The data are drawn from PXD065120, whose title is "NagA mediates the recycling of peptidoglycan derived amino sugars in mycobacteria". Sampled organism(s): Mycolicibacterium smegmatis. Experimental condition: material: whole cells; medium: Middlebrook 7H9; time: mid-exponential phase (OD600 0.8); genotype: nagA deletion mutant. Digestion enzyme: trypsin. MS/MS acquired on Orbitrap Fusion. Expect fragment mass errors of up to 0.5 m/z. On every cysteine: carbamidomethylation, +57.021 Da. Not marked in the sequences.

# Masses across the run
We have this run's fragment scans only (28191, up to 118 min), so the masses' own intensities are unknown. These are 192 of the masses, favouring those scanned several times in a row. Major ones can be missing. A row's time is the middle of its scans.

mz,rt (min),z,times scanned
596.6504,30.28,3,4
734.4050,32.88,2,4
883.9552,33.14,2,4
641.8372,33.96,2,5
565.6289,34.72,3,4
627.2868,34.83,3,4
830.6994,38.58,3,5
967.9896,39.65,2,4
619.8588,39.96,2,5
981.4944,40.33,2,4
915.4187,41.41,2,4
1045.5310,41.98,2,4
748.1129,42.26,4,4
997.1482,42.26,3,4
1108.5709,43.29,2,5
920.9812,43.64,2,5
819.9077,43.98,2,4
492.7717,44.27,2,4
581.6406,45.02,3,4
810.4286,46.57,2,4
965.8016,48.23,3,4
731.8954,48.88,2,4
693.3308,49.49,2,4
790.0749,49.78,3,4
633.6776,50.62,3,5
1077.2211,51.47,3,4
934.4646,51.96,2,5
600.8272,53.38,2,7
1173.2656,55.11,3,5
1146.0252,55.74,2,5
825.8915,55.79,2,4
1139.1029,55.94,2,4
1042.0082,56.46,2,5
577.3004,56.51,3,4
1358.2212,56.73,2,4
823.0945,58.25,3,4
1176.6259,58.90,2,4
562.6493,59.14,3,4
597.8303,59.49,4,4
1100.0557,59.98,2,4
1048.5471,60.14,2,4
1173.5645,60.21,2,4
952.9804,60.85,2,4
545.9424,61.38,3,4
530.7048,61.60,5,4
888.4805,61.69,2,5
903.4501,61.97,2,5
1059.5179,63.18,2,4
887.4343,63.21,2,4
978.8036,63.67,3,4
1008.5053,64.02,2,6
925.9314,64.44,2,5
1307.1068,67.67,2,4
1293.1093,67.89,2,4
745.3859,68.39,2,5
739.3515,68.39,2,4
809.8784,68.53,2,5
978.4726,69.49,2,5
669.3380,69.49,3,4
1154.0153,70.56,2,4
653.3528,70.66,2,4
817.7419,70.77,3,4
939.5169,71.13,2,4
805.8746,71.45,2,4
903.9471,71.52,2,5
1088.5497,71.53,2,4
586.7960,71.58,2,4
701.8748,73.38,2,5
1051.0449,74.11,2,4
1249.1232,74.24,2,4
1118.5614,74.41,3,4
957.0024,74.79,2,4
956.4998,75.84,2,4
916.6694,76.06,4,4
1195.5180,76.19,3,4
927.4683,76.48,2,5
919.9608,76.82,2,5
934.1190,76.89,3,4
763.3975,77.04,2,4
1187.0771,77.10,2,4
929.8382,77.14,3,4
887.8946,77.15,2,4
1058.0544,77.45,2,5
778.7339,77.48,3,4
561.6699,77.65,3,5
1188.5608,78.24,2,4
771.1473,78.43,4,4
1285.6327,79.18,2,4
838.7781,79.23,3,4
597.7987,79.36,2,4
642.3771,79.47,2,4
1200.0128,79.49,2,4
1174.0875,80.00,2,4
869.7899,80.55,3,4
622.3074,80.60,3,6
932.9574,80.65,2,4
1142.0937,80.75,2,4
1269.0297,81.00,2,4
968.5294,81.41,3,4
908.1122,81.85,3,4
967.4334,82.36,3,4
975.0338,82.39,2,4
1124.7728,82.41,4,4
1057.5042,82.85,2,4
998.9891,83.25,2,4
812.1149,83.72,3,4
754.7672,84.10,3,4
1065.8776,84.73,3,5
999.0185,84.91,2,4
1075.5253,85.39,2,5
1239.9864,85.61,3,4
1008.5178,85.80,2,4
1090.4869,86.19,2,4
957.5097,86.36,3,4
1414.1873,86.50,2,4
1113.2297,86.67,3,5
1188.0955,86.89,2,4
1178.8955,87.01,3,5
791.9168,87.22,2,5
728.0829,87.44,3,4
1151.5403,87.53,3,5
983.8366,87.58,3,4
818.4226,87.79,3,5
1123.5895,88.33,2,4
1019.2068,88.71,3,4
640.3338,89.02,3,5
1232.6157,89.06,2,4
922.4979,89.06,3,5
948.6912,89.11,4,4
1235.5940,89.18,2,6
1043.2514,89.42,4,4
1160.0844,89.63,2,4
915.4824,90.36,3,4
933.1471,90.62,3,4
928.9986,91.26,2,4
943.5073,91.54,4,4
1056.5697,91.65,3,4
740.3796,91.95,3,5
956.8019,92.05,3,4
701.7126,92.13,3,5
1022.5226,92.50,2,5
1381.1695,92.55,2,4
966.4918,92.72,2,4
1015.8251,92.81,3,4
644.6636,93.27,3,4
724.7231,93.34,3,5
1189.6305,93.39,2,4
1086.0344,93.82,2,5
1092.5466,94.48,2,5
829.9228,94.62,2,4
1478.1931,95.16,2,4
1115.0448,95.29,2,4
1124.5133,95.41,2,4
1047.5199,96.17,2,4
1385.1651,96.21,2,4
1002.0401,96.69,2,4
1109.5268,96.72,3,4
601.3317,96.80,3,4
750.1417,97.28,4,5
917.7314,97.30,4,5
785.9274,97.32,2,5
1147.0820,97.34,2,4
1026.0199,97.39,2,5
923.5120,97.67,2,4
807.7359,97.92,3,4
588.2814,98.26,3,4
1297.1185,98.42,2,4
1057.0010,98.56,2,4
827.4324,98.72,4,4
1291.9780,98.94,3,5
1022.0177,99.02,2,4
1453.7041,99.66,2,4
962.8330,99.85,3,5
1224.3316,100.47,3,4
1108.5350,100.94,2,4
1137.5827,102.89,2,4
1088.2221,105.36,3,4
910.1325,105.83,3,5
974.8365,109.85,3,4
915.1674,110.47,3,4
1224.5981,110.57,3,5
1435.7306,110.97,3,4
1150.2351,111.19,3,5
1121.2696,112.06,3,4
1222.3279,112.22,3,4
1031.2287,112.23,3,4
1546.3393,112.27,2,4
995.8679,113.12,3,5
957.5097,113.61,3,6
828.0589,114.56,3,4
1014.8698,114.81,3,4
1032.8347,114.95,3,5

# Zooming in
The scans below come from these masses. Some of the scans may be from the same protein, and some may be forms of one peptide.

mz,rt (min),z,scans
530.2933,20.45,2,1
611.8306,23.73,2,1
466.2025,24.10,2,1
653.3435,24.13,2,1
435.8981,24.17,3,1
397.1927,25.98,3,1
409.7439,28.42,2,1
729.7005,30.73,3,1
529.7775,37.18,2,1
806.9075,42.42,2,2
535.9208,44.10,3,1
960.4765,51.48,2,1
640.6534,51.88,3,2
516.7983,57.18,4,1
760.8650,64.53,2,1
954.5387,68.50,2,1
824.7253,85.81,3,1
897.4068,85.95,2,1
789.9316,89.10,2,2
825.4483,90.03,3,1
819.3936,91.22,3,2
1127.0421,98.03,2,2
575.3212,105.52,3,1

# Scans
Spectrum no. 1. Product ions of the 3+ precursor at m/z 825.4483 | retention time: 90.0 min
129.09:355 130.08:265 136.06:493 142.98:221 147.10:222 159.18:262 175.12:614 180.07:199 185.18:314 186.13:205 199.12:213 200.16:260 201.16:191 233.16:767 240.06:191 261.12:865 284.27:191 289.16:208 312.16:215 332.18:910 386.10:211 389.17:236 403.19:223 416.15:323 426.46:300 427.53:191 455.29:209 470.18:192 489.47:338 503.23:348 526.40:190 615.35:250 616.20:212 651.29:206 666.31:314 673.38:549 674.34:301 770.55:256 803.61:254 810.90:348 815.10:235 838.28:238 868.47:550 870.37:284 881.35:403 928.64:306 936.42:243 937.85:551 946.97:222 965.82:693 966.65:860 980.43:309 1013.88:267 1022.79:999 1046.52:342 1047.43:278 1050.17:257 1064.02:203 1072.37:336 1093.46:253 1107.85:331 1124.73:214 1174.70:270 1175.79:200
Annotation: 159.18 (W immonium), 175.12 (y1), 233.16 (a2), 261.12 (b2), 332.18 (b3), 403.19 (a4), 526.40 (b5-H2O), 673.38 (y5 or y11^2), 881.35 (y7), 937.85 (y17^2), 965.82 (y18^2), 980.43 (y8), 1022.79 (y19^2), 1072.37 (y20^2), 1093.46 (y9), 1107.85 (y21^2)
Top hit: LFAVLGSSLALGDHLVAHPQSWR
Est. probability: 0.99
Protein: Bifunctional glutamine synthetase adenylyltransferase/adenylyl-removing enzyme (glnE, A0R082)

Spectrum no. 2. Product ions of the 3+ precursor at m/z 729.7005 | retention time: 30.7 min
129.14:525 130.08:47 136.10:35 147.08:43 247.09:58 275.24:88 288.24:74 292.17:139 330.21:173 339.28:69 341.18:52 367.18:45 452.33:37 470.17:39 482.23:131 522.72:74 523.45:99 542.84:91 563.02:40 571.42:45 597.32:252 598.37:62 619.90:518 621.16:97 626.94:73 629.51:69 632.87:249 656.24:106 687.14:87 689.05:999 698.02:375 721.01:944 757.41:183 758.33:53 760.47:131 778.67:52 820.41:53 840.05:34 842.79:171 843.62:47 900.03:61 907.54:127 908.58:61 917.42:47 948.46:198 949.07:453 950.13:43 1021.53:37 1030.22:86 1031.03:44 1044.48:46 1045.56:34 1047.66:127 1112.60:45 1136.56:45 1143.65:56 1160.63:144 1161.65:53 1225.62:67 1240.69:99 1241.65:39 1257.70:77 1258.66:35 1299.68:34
Annotation: 129.14 (y1-H2O), 136.10 (Y immonium), 147.08 (y1), 275.24 (y3), 292.17 (b2), 482.23 (y6-H2O), 597.32 (y7), 598.37 (y7 M+1), 621.16 (y12^2), 687.14 (y19^3), 760.47 (y8), 778.67 (y15^2), 842.79 (y16^2), 900.03 (y17^2), 907.54 (y9), 908.58 (y9 M+1), 948.46 (y18^2 or b17-NH3^2), 1030.22 (y19^2), 1240.69 (y12), 1241.65 (y12 M+1)
Top hit: KYPDKEGEPVHFYPGPAGAK
Est. probability: 0.99
Protein: PQQ-dependent dehydrogenase, methanol/ethanol family (MSMEI_3638, I7GAC1)

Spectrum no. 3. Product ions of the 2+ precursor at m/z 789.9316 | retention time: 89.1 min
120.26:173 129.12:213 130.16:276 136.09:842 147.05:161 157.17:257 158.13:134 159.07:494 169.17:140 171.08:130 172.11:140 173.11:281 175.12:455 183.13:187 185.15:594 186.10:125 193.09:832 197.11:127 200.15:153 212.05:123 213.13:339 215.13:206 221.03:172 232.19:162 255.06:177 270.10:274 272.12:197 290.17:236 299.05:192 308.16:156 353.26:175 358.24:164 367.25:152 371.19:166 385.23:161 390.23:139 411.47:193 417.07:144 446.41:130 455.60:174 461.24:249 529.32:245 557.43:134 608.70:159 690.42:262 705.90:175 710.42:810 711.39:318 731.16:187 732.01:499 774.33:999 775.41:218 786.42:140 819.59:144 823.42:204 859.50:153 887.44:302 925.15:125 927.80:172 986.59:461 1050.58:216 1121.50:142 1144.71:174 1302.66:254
Annotation: 136.09 (Y immonium), 157.17 (y1-H2O), 175.12 (y1), 185.15 (a2), 213.13 (b2), 270.10 (b3), 353.26 (b4-H2O), 371.19 (b4), 529.32 (b6), 774.33 (y6), 775.41 (y6 M+1), 887.44 (y7), 1050.58 (y8), 1121.50 (y9), 1144.71 (b11)
Top hit: VLGTSAYIPELLM[+15.9949]R
Est. probability: 0.99
Protein: Bifunctional glutamine synthetase adenylyltransferase/adenylyl-removing enzyme (glnE, A0R082)

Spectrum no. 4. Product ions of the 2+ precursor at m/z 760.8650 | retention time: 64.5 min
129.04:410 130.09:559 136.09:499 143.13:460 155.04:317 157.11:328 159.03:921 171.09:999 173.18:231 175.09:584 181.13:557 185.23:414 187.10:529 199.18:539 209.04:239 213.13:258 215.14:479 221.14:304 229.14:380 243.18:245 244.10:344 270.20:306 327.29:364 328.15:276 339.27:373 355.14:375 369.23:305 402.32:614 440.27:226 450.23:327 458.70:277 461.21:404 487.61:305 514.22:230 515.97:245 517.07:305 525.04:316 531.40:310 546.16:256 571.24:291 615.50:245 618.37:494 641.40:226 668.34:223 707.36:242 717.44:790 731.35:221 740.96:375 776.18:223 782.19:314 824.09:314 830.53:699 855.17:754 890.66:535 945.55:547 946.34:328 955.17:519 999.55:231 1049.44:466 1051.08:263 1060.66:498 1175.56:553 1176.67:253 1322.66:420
Annotation: 157.11 (y1-H2O), 171.09 (a2), 175.09 (y1), 181.13 (b2-H2O), 199.18 (b2), 402.32 (y3), 461.21 (b4), 618.37 (y5), 717.44 (y6), 830.53 (y7), 945.55 (y8), 1060.66 (y9), 1175.56 (y10), 1176.67 (y10 M+1), 1322.66 (y11)
Top hit: PTFDDDLVTDQVR
Est. probability: 0.99
Protein: Oxidoreductase, aldo/keto reductase family (MSMEI_6564, I7FNY1)

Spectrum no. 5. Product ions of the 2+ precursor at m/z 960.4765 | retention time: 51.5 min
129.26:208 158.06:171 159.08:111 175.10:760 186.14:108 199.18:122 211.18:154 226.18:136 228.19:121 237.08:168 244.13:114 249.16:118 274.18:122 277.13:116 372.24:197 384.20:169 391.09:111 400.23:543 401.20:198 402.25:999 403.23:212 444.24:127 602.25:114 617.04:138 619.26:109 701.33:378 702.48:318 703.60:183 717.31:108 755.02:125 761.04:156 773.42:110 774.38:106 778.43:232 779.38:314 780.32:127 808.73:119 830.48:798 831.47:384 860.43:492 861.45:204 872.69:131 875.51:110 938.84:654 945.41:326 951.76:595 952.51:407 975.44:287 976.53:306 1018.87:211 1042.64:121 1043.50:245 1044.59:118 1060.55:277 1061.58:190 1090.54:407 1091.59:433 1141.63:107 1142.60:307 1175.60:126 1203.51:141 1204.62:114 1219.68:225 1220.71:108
Compared with scan 4, the neutral mass is about 399.22 Da heavier. Shared peaks include that scan's y1, y3, y6, y7, y8, y9 and y10. Moved by the same mass: scan 4's b4 to 860.43 (b8 here).
Annotation: 158.06 (y1-NH3), 175.10 (y1), 226.18 (b3-H2O), 244.13 (b3), 274.18 (y2), 372.24 (a4), 384.20 (y3-H2O), 400.23 (b4), 401.20 (b4 M+1), 402.25 (y3), 403.23 (y3 M+1), 602.25 (b11^2), 717.31 (y6), 761.04 (y13^2), 830.48 (y7), 831.47 (y7 M+1), 860.43 (b8), 861.45 (b8 M+1), 945.41 (y8), 951.76 (prec-H2O^2), 975.44 (b9), 1043.50 (y9-NH3), 1044.59 (y9-NH3 M+1), 1060.55 (y9), 1061.58 (y9 M+1), 1090.54 (b10), 1175.60 (y10), 1203.51 (b11), 1204.62 (b11 M+1)
Top hit: ATARPTFDDDLVTDQVR
Est. probability: 0.99
Protein: Oxidoreductase, aldo/keto reductase family (MSMEI_6564, I7FNY1)

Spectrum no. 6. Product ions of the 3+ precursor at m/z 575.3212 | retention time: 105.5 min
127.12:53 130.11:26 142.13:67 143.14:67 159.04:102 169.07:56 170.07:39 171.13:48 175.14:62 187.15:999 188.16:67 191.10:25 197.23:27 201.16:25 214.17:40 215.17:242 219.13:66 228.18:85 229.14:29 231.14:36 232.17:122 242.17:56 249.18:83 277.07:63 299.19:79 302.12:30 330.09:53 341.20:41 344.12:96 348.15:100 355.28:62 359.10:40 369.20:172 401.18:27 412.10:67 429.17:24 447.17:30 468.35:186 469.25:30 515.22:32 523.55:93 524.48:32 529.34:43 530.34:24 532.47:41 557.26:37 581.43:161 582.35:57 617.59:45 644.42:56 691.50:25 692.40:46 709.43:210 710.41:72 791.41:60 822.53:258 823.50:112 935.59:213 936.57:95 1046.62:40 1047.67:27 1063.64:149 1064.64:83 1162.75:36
Annotation: 175.14 (y1), 187.15 (a2), 214.17 (y2-H2O), 215.17 (b2), 232.17 (y2), 344.12 (b3), 369.20 (y3), 468.35 (y4 or y8^2), 532.47 (y9^2), 581.43 (y5), 582.35 (y5 M+1), 617.59 (y11^2), 692.40 (y6-NH3), 709.43 (y6), 710.41 (y6 M+1), 822.53 (y7), 823.50 (y7 M+1), 935.59 (y8), 936.57 (y8 M+1), 1046.62 (y9-NH3), 1047.67 (y9-NH3 M+1), 1063.64 (y9), 1064.64 (y9 M+1), 1162.75 (y10)
Top hit: DVEFAVQLLQLVHGR
Est. probability: 0.99
Protein: Bifunctional glutamine synthetase adenylyltransferase/adenylyl-removing enzyme (glnE, A0R082)

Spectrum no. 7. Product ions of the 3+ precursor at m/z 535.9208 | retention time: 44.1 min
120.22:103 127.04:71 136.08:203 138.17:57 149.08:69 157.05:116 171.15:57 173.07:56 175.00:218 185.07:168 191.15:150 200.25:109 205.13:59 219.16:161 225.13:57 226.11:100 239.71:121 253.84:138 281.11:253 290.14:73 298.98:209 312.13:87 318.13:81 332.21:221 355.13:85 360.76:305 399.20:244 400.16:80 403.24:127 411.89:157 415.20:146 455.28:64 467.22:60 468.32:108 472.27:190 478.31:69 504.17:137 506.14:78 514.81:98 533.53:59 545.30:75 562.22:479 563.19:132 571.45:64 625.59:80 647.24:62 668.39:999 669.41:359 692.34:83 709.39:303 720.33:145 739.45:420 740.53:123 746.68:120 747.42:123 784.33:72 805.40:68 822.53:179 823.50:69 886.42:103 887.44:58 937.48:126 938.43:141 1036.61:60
Annotation: 120.22 (F immonium), 136.08 (Y immonium), 157.05 (y1-H2O or y2^2), 175.00 (y1), 200.25 (y3^2), 205.13 (b2), 290.14 (a3), 312.13 (y2), 318.13 (b3), 399.20 (y3), 400.16 (y3 M+1), 411.89 (y6^2), 415.20 (b4-H2O), 468.32 (y11^3), 545.30 (y4-NH3), 562.22 (y4), 563.19 (y4 M+1), 692.34 (y5-NH3 or y11-H2O^2), 709.39 (y5), 784.33 (b7), 805.40 (y6-NH3), 822.53 (y6), 823.50 (y6 M+1), 937.48 (y7), 1036.61 (y8)
Top hit: M[+15.9949]GIDHVDIFYSHR
Est. probability: 0.99
Protein: Oxidoreductase, aldo/keto reductase family (MSMEI_6564, I7FNY1)

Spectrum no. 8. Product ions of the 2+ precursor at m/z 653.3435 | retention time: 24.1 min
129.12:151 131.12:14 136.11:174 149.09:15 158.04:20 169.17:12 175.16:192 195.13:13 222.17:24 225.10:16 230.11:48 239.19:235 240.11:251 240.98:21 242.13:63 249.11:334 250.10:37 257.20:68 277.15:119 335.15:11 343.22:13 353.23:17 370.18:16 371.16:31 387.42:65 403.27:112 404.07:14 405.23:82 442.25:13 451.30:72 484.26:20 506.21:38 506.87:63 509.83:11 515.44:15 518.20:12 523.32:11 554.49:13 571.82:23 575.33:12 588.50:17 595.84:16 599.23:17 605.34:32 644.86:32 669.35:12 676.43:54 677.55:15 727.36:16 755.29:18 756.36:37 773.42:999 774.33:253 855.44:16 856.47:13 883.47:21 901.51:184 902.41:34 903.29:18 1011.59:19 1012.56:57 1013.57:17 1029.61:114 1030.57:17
Annotation: 158.04 (y1-NH3), 175.16 (y1), 249.11 (a2), 277.15 (b2), 403.27 (y3), 404.07 (y3 M+1), 405.23 (b3), 451.30 (y8^2), 571.82 (y10^2), 605.34 (y5), 676.43 (y6), 677.55 (y6 M+1), 756.36 (y7-NH3), 773.42 (y7), 774.33 (y7 M+1), 883.47 (y8-H2O), 901.51 (y8), 902.41 (y8 M+1), 1012.56 (y9-NH3), 1013.57 (y9-NH3 M+1), 1029.61 (y9), 1030.57 (y9 M+1)
Top hit: YLQKPASDIDR
Est. probability: 0.99
Protein: Oxidoreductase, aldo/keto reductase family (MSMEI_6564, I7FNY1)

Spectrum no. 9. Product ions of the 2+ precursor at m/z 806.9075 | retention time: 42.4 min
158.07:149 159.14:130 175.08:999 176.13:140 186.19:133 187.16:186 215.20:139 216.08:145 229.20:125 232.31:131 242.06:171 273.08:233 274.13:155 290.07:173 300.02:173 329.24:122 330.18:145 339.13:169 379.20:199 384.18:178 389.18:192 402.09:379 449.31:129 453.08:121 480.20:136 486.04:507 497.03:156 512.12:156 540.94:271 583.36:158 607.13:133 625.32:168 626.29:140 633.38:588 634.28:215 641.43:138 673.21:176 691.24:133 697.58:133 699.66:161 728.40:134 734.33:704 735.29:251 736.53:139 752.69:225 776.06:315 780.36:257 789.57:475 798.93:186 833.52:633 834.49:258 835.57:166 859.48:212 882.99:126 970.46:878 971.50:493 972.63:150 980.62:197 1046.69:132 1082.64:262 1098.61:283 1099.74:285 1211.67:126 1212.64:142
Annotation: 158.07 (y1-NH3), 175.08 (y1), 216.08 (b2), 273.08 (b3), 290.07 (y2), 384.18 (b4-H2O), 389.18 (y3), 402.09 (b4), 486.04 (y8^2), 625.32 (b6-H2O), 633.38 (y5), 634.28 (y5 M+1), 734.33 (y6), 735.29 (y6 M+1), 780.36 (b7), 833.52 (y7), 834.49 (y7 M+1), 970.46 (y8), 971.50 (y8 M+1), 1098.61 (y9), 1211.67 (y10)
Top hit: TNGELQHVTPFVDR
Est. probability: 0.99
Protein: PQQ-dependent dehydrogenase, methanol/ethanol family (MSMEI_3638, I7GAC1)

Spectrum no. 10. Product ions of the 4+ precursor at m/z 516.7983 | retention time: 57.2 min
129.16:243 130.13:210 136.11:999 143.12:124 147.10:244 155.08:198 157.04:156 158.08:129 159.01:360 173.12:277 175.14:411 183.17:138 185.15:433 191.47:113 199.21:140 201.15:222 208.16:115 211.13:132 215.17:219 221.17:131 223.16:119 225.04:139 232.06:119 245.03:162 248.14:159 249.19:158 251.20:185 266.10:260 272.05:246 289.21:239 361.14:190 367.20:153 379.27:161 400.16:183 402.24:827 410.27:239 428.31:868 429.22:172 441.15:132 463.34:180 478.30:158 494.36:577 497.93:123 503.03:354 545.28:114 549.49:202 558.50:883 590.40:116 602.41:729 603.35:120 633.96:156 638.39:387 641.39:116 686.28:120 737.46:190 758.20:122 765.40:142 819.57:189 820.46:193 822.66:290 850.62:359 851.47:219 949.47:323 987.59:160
Annotation: 129.16 (a1), 136.11 (Y immonium), 175.14 (y1), 289.21 (y2), 402.24 (y3), 410.27 (b4-H2O), 428.31 (b4), 429.22 (b4 M+1), 494.36 (b9^2), 558.50 (b10^2), 602.41 (y5), 603.35 (y5 M+1), 638.39 (b6), 641.39 (b12-H2O^2), 737.46 (b7), 765.40 (y6), 850.62 (b8), 851.47 (b8 M+1), 949.47 (y8), 987.59 (b9)
Top hit: RLGTPLVIHQPSYSLLNR
Est. probability: 0.99
Protein: Oxidoreductase, aldo/keto reductase family (MSMEI_6564, I7FNY1)

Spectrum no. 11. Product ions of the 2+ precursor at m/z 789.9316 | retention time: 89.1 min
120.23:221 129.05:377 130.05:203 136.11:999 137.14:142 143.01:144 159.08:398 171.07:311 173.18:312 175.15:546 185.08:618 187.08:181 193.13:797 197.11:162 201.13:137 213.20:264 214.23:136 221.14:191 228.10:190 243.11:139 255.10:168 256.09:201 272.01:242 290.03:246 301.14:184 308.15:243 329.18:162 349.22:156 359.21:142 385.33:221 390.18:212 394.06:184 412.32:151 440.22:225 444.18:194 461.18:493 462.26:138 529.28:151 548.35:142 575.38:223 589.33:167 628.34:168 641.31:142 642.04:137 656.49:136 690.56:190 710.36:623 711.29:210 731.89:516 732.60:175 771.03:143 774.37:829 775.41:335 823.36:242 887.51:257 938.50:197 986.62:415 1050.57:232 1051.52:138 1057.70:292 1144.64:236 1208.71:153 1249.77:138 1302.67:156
The same precursor as scan 3 and at about the same time. Shared peaks include that scan's b2, b6, b11, y1, y6, y7 and y8.
Annotation: 136.11 (Y immonium), 175.15 (y1), 185.08 (a2), 213.20 (b2), 440.22 (b5-H2O), 444.18 (y7^2), 529.28 (b6), 548.35 (y4), 774.37 (y6), 775.41 (y6 M+1), 887.51 (y7), 1050.57 (y8), 1051.52 (y8 M+1), 1144.64 (b11), 1208.71 (y10)
Top hit: VLGTSAYIPELLM[+15.9949]R
Est. probability: 0.99
Protein: Bifunctional glutamine synthetase adenylyltransferase/adenylyl-removing enzyme (glnE, A0R082)

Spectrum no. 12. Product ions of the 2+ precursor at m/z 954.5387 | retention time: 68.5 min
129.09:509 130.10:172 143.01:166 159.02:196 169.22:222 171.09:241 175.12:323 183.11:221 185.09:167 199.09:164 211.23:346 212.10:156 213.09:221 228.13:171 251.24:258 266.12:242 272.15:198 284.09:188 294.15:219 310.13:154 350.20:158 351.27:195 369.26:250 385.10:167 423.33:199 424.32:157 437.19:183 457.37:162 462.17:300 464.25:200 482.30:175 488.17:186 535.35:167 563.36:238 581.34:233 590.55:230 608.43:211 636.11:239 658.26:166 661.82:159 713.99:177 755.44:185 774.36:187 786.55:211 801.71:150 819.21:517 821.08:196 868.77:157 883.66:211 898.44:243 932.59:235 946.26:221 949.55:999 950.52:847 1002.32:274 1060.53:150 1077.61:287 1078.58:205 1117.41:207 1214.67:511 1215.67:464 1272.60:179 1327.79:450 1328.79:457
Against scan 10, this peptide measures about 156.10 Da lighter. Recurring here: that scan's y1 and y8. Shifted by that mass: scan 10's b4 to 272.15 (b3 here), b6 to 482.30 (b5 here), b7 to 581.34 (b6 here).
Annotation: 171.09 (b2), 175.12 (y1), 272.15 (b3), 351.27 (b4-H2O), 369.26 (b4), 464.25 (b5-H2O), 482.30 (b5), 563.36 (b6-H2O), 581.34 (b6), 713.99 (y12^2), 819.21 (y14^2), 949.55 (y8), 1060.53 (y9-NH3), 1077.61 (y9), 1078.58 (y9 M+1), 1214.67 (y10), 1215.67 (y10 M+1), 1327.79 (y11), 1328.79 (y11 M+1)
Top hit: LGTPLVIHQPSYSLLNR
Est. probability: 0.99
Protein: Oxidoreductase, aldo/keto reductase family (MSMEI_6564, I7FNY1)

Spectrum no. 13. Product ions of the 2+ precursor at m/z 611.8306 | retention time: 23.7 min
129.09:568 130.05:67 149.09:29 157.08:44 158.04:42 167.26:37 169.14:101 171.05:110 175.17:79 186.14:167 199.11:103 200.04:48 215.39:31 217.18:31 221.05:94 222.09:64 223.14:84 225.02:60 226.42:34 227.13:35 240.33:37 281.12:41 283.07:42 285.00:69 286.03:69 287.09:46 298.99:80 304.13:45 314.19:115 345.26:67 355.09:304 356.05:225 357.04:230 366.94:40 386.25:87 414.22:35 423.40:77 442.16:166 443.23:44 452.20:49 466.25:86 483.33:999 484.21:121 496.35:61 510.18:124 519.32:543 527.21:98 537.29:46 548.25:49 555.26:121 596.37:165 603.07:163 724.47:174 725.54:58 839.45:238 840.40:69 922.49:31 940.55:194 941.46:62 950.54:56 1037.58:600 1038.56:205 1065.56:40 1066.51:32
Annotation: 157.08 (y1-H2O), 169.14 (b2-NH3), 175.17 (y1), 186.14 (b2), 283.07 (b3), 298.99 (y6^2), 314.19 (b6^2), 386.25 (y4), 466.25 (y5-NH3), 483.33 (y5), 484.21 (y5 M+1), 519.32 (y10^2), 596.37 (y6), 603.07 (prec-H2O^2), 724.47 (y7), 725.54 (y7 M+1), 839.45 (y8), 840.40 (y8 M+1), 922.49 (y9-H2O), 940.55 (y9), 941.46 (y9 M+1), 1037.58 (y10), 1038.56 (y10 M+1)
Top hit: GKPTDQLPGPGR
Est. probability: 0.99
Protein: Bifunctional glutamine synthetase adenylyltransferase/adenylyl-removing enzyme (glnE, A0R082)

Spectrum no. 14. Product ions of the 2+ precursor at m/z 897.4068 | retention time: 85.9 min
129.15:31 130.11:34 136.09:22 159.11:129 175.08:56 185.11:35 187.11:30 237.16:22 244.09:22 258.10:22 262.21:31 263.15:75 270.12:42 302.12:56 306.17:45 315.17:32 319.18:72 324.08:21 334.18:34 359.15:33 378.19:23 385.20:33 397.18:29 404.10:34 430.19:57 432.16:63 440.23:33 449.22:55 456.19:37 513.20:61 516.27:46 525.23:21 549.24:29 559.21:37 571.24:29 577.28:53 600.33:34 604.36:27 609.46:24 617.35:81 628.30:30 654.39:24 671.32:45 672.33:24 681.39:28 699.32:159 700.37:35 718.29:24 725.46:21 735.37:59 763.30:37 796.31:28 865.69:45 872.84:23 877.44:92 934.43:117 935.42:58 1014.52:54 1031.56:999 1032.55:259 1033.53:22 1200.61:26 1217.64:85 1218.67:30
Annotation: 129.15 (b2), 136.09 (Y immonium), 159.11 (W immonium), 175.08 (y1), 244.09 (y2-H2O), 262.21 (y2), 302.12 (y3-NH3), 315.17 (b3), 319.18 (y3), 430.19 (b4), 432.16 (y4), 516.27 (y10^2), 549.24 (a5), 559.21 (b5-H2O), 577.28 (b5), 617.35 (y6), 735.37 (a6), 763.30 (b6), 877.44 (y8), 934.43 (y9), 935.42 (y9 M+1), 1031.56 (y10), 1032.55 (y10 M+1), 1200.61 (y11-NH3), 1217.64 (y11), 1218.67 (y11 M+1)
Top hit: AGWDM[+15.9949]WPGPYGQLGSR
Est. probability: 0.99
Protein: Oxidoreductase, aldo/keto reductase family (MSMEI_6564, I7FNY1)

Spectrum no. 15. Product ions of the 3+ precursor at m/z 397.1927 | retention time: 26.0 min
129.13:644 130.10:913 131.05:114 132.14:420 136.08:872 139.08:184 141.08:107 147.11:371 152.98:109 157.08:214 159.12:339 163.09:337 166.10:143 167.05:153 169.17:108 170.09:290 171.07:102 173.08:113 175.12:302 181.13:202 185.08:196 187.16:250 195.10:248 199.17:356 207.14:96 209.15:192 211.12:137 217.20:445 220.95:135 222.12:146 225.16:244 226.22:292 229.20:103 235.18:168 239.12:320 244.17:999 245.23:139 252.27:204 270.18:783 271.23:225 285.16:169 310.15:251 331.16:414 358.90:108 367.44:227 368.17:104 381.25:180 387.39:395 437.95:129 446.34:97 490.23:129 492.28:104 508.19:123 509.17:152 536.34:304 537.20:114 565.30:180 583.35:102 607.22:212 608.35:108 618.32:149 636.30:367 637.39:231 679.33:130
Annotation: 129.13 (y1-H2O), 136.08 (Y immonium), 147.11 (y1), 159.12 (W immonium), 244.17 (y2), 331.16 (y3), 387.39 (y7^2), 437.95 (y8^2), 565.30 (y5), 636.30 (y6)
Top hit: EWTHAAYSPK
Est. probability: 0.99
Protein: PQQ-dependent dehydrogenase, methanol/ethanol family (MSMEI_3638, I7GAC1)

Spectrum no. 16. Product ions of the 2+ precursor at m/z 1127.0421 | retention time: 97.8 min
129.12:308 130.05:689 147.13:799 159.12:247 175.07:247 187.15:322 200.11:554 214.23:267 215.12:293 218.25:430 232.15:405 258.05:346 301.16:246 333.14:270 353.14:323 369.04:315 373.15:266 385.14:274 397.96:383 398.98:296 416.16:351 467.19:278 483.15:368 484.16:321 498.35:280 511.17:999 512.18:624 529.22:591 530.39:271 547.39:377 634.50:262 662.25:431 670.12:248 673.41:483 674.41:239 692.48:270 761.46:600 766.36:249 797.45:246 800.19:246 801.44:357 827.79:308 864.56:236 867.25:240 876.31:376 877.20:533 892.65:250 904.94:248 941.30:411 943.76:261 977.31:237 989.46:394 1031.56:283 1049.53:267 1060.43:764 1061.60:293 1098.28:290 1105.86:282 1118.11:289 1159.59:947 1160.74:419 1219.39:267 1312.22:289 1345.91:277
Annotation: 129.12 (y1-H2O), 147.13 (y1), 159.12 (a2), 187.15 (b2), 416.16 (b4), 511.17 (b5-H2O), 529.22 (b5), 530.39 (b5 M+1), 547.39 (y5), 662.25 (y6), 673.41 (y13^2), 692.48 (b6), 761.46 (y7), 876.31 (y8), 977.31 (b9-H2O), 989.46 (y9), 1060.43 (y10), 1061.60 (y10 M+1), 1118.11 (prec-H2O^2), 1159.59 (y11), 1160.74 (y11 M+1), 1345.91 (y13)
Top hit: EGDNLYTDSVVALDVDTGEIK
Est. probability: 0.99
Protein: PQQ-dependent dehydrogenase, methanol/ethanol family (MSMEI_3638, I7GAC1)

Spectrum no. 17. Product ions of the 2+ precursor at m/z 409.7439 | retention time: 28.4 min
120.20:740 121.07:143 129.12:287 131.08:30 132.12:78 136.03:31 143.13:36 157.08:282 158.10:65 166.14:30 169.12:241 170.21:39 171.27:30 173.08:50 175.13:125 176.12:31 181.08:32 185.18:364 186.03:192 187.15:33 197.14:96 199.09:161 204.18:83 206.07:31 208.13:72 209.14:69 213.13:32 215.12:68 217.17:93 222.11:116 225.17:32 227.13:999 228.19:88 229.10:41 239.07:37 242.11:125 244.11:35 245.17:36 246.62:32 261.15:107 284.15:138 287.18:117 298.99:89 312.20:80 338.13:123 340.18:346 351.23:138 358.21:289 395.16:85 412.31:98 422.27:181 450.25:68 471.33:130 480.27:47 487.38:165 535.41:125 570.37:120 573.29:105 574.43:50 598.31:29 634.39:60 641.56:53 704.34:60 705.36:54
Annotation: 129.12 (y1-H2O), 185.18 (b2), 204.18 (y2), 284.15 (b3), 351.23 (y3), 422.27 (y4), 535.41 (y5), 634.39 (y6)
Top hit: LAVIAM[+15.9949]GK
Est. probability: 0.90
Protein: Bifunctional glutamine synthetase adenylyltransferase/adenylyl-removing enzyme (glnE, A0R082)

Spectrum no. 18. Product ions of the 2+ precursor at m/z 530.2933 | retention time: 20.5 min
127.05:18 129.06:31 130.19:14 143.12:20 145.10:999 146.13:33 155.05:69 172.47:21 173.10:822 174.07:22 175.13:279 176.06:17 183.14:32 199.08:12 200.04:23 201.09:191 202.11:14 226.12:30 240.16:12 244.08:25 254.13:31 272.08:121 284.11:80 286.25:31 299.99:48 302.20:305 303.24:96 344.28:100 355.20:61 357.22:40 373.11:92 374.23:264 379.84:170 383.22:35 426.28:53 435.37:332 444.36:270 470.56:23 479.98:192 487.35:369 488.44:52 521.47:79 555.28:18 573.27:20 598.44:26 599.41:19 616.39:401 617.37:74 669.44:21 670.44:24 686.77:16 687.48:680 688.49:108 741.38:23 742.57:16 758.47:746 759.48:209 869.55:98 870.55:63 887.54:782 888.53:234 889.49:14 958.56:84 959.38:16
Annotation: 145.10 (a2), 155.05 (b2-H2O), 173.10 (b2), 175.13 (y1), 284.11 (b3-H2O), 286.25 (y2-NH3), 302.20 (b3), 303.24 (y2), 344.28 (y6^2), 355.20 (b4-H2O), 357.22 (y3-NH3), 373.11 (b4), 374.23 (y3), 379.84 (y7^2), 426.28 (b5-H2O), 435.37 (y8-H2O^2), 444.36 (y8^2 or b5), 479.98 (y9^2), 487.35 (y4), 488.44 (y4 M+1), 521.47 (prec-H2O^2), 555.28 (b6-H2O), 573.27 (b6), 598.44 (y5-H2O), 616.39 (y5), 617.37 (y5 M+1), 669.44 (y6-H2O), 670.44 (y6-NH3), 687.48 (y6), 688.49 (y6 M+1), 741.38 (y7-NH3), 758.47 (y7), 759.48 (y7 M+1), 869.55 (y8-H2O), 887.54 (y8), 888.53 (y8 M+1), 958.56 (y9), 959.38 (y9 M+1)
Top hit: TAEAAEIAKR
Est. probability: 0.99
Protein: Oxidoreductase, aldo/keto reductase family (MSMEI_6564, I7FNY1)

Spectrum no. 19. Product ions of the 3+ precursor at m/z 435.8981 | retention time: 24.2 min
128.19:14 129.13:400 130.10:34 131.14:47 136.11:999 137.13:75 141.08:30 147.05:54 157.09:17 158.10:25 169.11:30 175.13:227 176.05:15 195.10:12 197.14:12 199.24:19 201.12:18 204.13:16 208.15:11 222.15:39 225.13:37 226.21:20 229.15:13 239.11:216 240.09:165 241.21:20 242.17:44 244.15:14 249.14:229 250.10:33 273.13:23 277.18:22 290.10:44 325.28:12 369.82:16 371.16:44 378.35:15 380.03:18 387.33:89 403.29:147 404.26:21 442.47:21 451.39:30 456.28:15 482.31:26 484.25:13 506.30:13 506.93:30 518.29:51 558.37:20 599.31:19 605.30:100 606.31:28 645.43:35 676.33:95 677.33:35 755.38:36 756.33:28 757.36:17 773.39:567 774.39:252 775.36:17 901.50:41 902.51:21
Same neutral mass as scan 8, at another charge and at about the same time. Shared peaks include scan 8's b2, y1, y3, y5, y6, y7, y8 and y8^2.
Annotation: 136.11 (Y immonium), 158.10 (y1-NH3), 175.13 (y1), 249.14 (a2), 273.13 (y2-NH3), 277.18 (b2), 290.10 (y2), 387.33 (y7^2), 403.29 (y3), 404.26 (y3 M+1), 451.39 (y8^2), 518.29 (y4), 605.30 (y5), 606.31 (y5 M+1), 676.33 (y6), 677.33 (y6 M+1), 755.38 (y7-H2O), 773.39 (y7), 774.39 (y7 M+1), 901.50 (y8), 902.51 (y8 M+1)
Top hit: YLQKPASDIDR
Est. probability: 0.99
Protein: Oxidoreductase, aldo/keto reductase family (MSMEI_6564, I7FNY1)

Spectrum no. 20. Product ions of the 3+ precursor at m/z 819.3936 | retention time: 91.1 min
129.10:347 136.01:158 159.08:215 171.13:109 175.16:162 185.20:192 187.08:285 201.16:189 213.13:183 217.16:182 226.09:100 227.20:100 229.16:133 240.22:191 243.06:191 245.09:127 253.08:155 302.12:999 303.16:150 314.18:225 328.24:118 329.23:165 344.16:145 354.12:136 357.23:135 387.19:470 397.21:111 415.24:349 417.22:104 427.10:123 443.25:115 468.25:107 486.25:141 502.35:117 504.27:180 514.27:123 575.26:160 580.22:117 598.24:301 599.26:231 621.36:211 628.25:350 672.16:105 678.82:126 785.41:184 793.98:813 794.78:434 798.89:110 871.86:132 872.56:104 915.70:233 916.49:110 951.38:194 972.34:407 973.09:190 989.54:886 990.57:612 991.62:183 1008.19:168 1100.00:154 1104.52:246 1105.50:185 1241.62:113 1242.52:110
Annotation: 159.08 (W immonium), 175.16 (y1), 187.08 (b2), 302.12 (b3), 387.19 (a4), 397.21 (b4-H2O), 415.24 (b4), 417.22 (y3), 486.25 (y4-H2O or a5), 504.27 (y4), 514.27 (b5), 575.26 (y5), 621.36 (y10^2), 672.16 (y11^2), 793.98 (y13^2), 871.86 (y15^2), 915.70 (y16^2), 972.34 (y17^2), 989.54 (y8), 990.57 (y8 M+1), 1104.52 (y9), 1105.50 (y9 M+1), 1241.62 (y10), 1242.52 (y10 M+1)
Top hit: ADDLVISGVPFTHDPWMASQNR
Est. probability: 0.99
Protein: Oxidoreductase, aldo/keto reductase family (MSMEI_6564, I7FNY1)

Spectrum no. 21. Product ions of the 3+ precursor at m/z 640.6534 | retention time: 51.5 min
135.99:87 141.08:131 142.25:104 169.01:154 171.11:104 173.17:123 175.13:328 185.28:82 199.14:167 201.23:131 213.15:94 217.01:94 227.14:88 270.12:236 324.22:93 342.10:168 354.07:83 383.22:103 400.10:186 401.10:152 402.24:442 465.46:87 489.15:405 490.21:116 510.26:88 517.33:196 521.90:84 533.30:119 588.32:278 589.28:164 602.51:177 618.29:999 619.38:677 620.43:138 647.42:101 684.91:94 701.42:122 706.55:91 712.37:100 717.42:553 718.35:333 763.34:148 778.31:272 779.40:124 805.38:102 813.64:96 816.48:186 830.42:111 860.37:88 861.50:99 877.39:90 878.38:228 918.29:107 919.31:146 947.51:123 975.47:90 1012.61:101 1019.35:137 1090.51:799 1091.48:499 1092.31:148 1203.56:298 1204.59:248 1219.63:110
The same neutral mass as scan 5, at another charge and at about the same time. Recurring here: that scan's b9, b10, b11, b11^2, y1, y3, y6 and y7.
Annotation: 173.17 (b2), 175.13 (y1), 383.22 (b4-NH3), 400.10 (b4), 402.24 (y3), 517.33 (y4), 521.90 (y9-H2O^2), 588.32 (y10^2), 602.51 (b11^2), 618.29 (y5), 712.37 (y12^2), 717.42 (y6), 718.35 (y6 M+1), 830.42 (y7), 860.37 (b8), 975.47 (b9), 1090.51 (b10), 1091.48 (b10 M+1), 1203.56 (b11), 1204.59 (b11 M+1)
Top hit: ATARPTFDDDLVTDQVR
Est. probability: 0.99
Protein: Oxidoreductase, aldo/keto reductase family (MSMEI_6564, I7FNY1)

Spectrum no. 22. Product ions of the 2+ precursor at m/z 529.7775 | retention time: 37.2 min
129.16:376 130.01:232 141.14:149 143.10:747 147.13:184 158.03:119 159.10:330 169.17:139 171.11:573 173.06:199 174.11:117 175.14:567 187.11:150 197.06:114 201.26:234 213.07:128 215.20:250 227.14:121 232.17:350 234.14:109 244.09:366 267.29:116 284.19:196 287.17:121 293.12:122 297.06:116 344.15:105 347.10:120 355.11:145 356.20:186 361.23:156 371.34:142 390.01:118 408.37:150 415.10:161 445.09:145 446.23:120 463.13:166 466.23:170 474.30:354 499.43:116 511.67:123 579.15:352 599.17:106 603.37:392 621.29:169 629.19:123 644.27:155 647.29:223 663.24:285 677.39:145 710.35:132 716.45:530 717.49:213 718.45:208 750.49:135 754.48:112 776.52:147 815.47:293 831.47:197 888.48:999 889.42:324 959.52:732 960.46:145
Annotation: 143.10 (a2), 171.11 (b2), 175.14 (y1), 287.17 (y2-NH3), 344.15 (y3-NH3), 361.23 (y3), 474.30 (y4), 603.37 (y5), 716.45 (y6), 717.49 (y6 M+1), 831.47 (y7), 888.48 (y8), 889.42 (y8 M+1), 959.52 (y9), 960.46 (y9 M+1)
Top hit: VAGDLELGER
Est. probability: 0.99
Protein: Bifunctional glutamine synthetase adenylyltransferase/adenylyl-removing enzyme (glnE, A0R082)

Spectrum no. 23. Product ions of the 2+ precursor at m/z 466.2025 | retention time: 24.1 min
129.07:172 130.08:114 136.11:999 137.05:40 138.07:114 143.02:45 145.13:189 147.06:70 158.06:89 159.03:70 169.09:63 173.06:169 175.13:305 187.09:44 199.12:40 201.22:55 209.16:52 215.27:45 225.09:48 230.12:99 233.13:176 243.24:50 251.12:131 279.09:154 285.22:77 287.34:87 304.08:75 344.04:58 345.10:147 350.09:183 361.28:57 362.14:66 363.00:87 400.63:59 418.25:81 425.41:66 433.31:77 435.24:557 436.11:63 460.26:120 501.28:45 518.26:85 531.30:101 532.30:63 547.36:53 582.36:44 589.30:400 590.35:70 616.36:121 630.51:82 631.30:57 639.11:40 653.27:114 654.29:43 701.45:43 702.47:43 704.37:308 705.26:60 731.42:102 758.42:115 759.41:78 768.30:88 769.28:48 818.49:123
Annotation: 158.06 (y1-NH3), 175.13 (y1), 251.12 (a2), 279.09 (b2), 350.09 (b3), 418.25 (y3-NH3), 435.24 (y3), 436.11 (y3 M+1), 582.36 (y4), 653.27 (y5), 654.29 (y5 M+1), 768.30 (y6), 769.28 (y6 M+1)
Top hit: YDAM[+15.9949]PYR
Est. probability: 0.99
Protein: Oxidoreductase, aldo/keto reductase family (MSMEI_6564, I7FNY1)

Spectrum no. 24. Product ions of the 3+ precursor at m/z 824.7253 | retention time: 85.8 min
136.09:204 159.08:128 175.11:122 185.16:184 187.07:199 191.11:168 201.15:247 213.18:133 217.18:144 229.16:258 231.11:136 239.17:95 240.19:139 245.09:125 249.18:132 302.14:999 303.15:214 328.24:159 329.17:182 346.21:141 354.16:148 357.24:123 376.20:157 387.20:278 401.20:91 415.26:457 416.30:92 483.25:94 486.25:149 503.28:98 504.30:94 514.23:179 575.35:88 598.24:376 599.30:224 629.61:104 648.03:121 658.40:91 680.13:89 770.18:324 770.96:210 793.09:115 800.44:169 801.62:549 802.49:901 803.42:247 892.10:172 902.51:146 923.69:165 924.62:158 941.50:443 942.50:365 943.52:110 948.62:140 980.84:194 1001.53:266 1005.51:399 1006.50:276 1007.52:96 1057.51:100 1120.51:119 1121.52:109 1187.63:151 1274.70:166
Against scan 20, this peptide measures about 16.00 Da heavier. Recurring here: scan 20's b2, b3, b4, b5, y1, y4 and y5. Shifted by that mass, divided by the ion's charge: scan 20's y8 to 1005.51, y9 to 1120.51, y11^2 to 680.13, y16^2 to 923.69.
Annotation: 159.08 (W immonium), 175.11 (y1), 187.07 (b2), 302.14 (b3), 387.20 (a4), 415.26 (b4), 416.30 (b4 M+1), 486.25 (y4-H2O or a5), 504.30 (y4), 514.23 (b5), 575.35 (y5), 680.13 (y11^2), 923.69 (y16^2), 1005.51 (y8), 1006.50 (y8 M+1), 1120.51 (y9)
Top hit: ADDLVISGVPFTHDPWM[+15.9949]ASQNR
Est. probability: 0.98
Protein: Oxidoreductase, aldo/keto reductase family (MSMEI_6564, I7FNY1)

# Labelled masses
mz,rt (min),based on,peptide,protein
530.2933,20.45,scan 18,TAEAAEIAKR,"Oxidoreductase, aldo/keto reductase family (I7FNY1)"
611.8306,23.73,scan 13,GKPTDQLPGPGR,glnE
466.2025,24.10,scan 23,YDAM[+15.9949]PYR,"Oxidoreductase, aldo/keto reductase family (I7FNY1)"
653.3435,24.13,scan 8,YLQKPASDIDR,"Oxidoreductase, aldo/keto reductase family (I7FNY1)"
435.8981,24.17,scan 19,YLQKPASDIDR,"Oxidoreductase, aldo/keto reductase family (I7FNY1)"
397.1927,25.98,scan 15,EWTHAAYSPK,"PQQ-dependent dehydrogenase, methanol/ethanol family (I7GAC1)"
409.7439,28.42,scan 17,LAVIAM[+15.9949]GK,glnE
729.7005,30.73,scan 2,KYPDKEGEPVHFYPGPAGAK,"PQQ-dependent dehydrogenase, methanol/ethanol family (I7GAC1)"
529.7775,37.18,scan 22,VAGDLELGER,glnE
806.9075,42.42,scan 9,TNGELQHVTPFVDR,"PQQ-dependent dehydrogenase, methanol/ethanol family (I7GAC1)"
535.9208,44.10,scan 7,M[+15.9949]GIDHVDIFYSHR,"Oxidoreductase, aldo/keto reductase family (I7FNY1)"
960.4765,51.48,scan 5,ATARPTFDDDLVTDQVR,"Oxidoreductase, aldo/keto reductase family (I7FNY1)"
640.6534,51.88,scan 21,ATARPTFDDDLVTDQVR,"Oxidoreductase, aldo/keto reductase family (I7FNY1)"
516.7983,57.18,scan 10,RLGTPLVIHQPSYSLLNR,"Oxidoreductase, aldo/keto reductase family (I7FNY1)"
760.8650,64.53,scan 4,PTFDDDLVTDQVR,"Oxidoreductase, aldo/keto reductase family (I7FNY1)"
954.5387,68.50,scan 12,LGTPLVIHQPSYSLLNR,"Oxidoreductase, aldo/keto reductase family (I7FNY1)"
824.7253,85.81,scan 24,ADDLVISGVPFTHDPWM[+15.9949]ASQNR,"Oxidoreductase, aldo/keto reductase family (I7FNY1)"
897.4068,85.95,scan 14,AGWDM[+15.9949]WPGPYGQLGSR,"Oxidoreductase, aldo/keto reductase family (I7FNY1)"
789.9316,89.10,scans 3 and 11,VLGTSAYIPELLM[+15.9949]R,glnE
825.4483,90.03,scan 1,LFAVLGSSLALGDHLVAHPQSWR,glnE
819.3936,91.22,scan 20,ADDLVISGVPFTHDPWMASQNR,"Oxidoreductase, aldo/keto reductase family (I7FNY1)"
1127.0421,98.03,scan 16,EGDNLYTDSVVALDVDTGEIK,"PQQ-dependent dehydrogenase, methanol/ethanol family (I7GAC1)"
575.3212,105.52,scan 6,DVEFAVQLLQLVHGR,glnE

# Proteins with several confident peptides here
- Scans 1, 3, 6, 11, 13, 17 and 22: 6 peptides of Bifunctional glutamine synthetase adenylyltransferase/adenylyl-removing enzyme (glnE, A0R082). These scans cover residues 88-110, 210-217, 370-384, 600-613, 821-830 and 948-959 of its 999 residues.
- Scans 2, 9, 15 and 16: 4 peptides of PQQ-dependent dehydrogenase, methanol/ethanol family (MSMEI_3638, I7GAC1). These scans cover residues 286-306, 351-364 and 380-409 of its 561 residues.
- Scans 4, 5, 7, 8, 10, 12, 14, 18, 19, 20, 21, 23 and 24: 10 peptides of Oxidoreductase, aldo/keto reductase family (MSMEI_6564, I7FNY1). These scans cover residues 2-30, 112-127, 141-153, 189-215 and 247-274 of its 356 residues.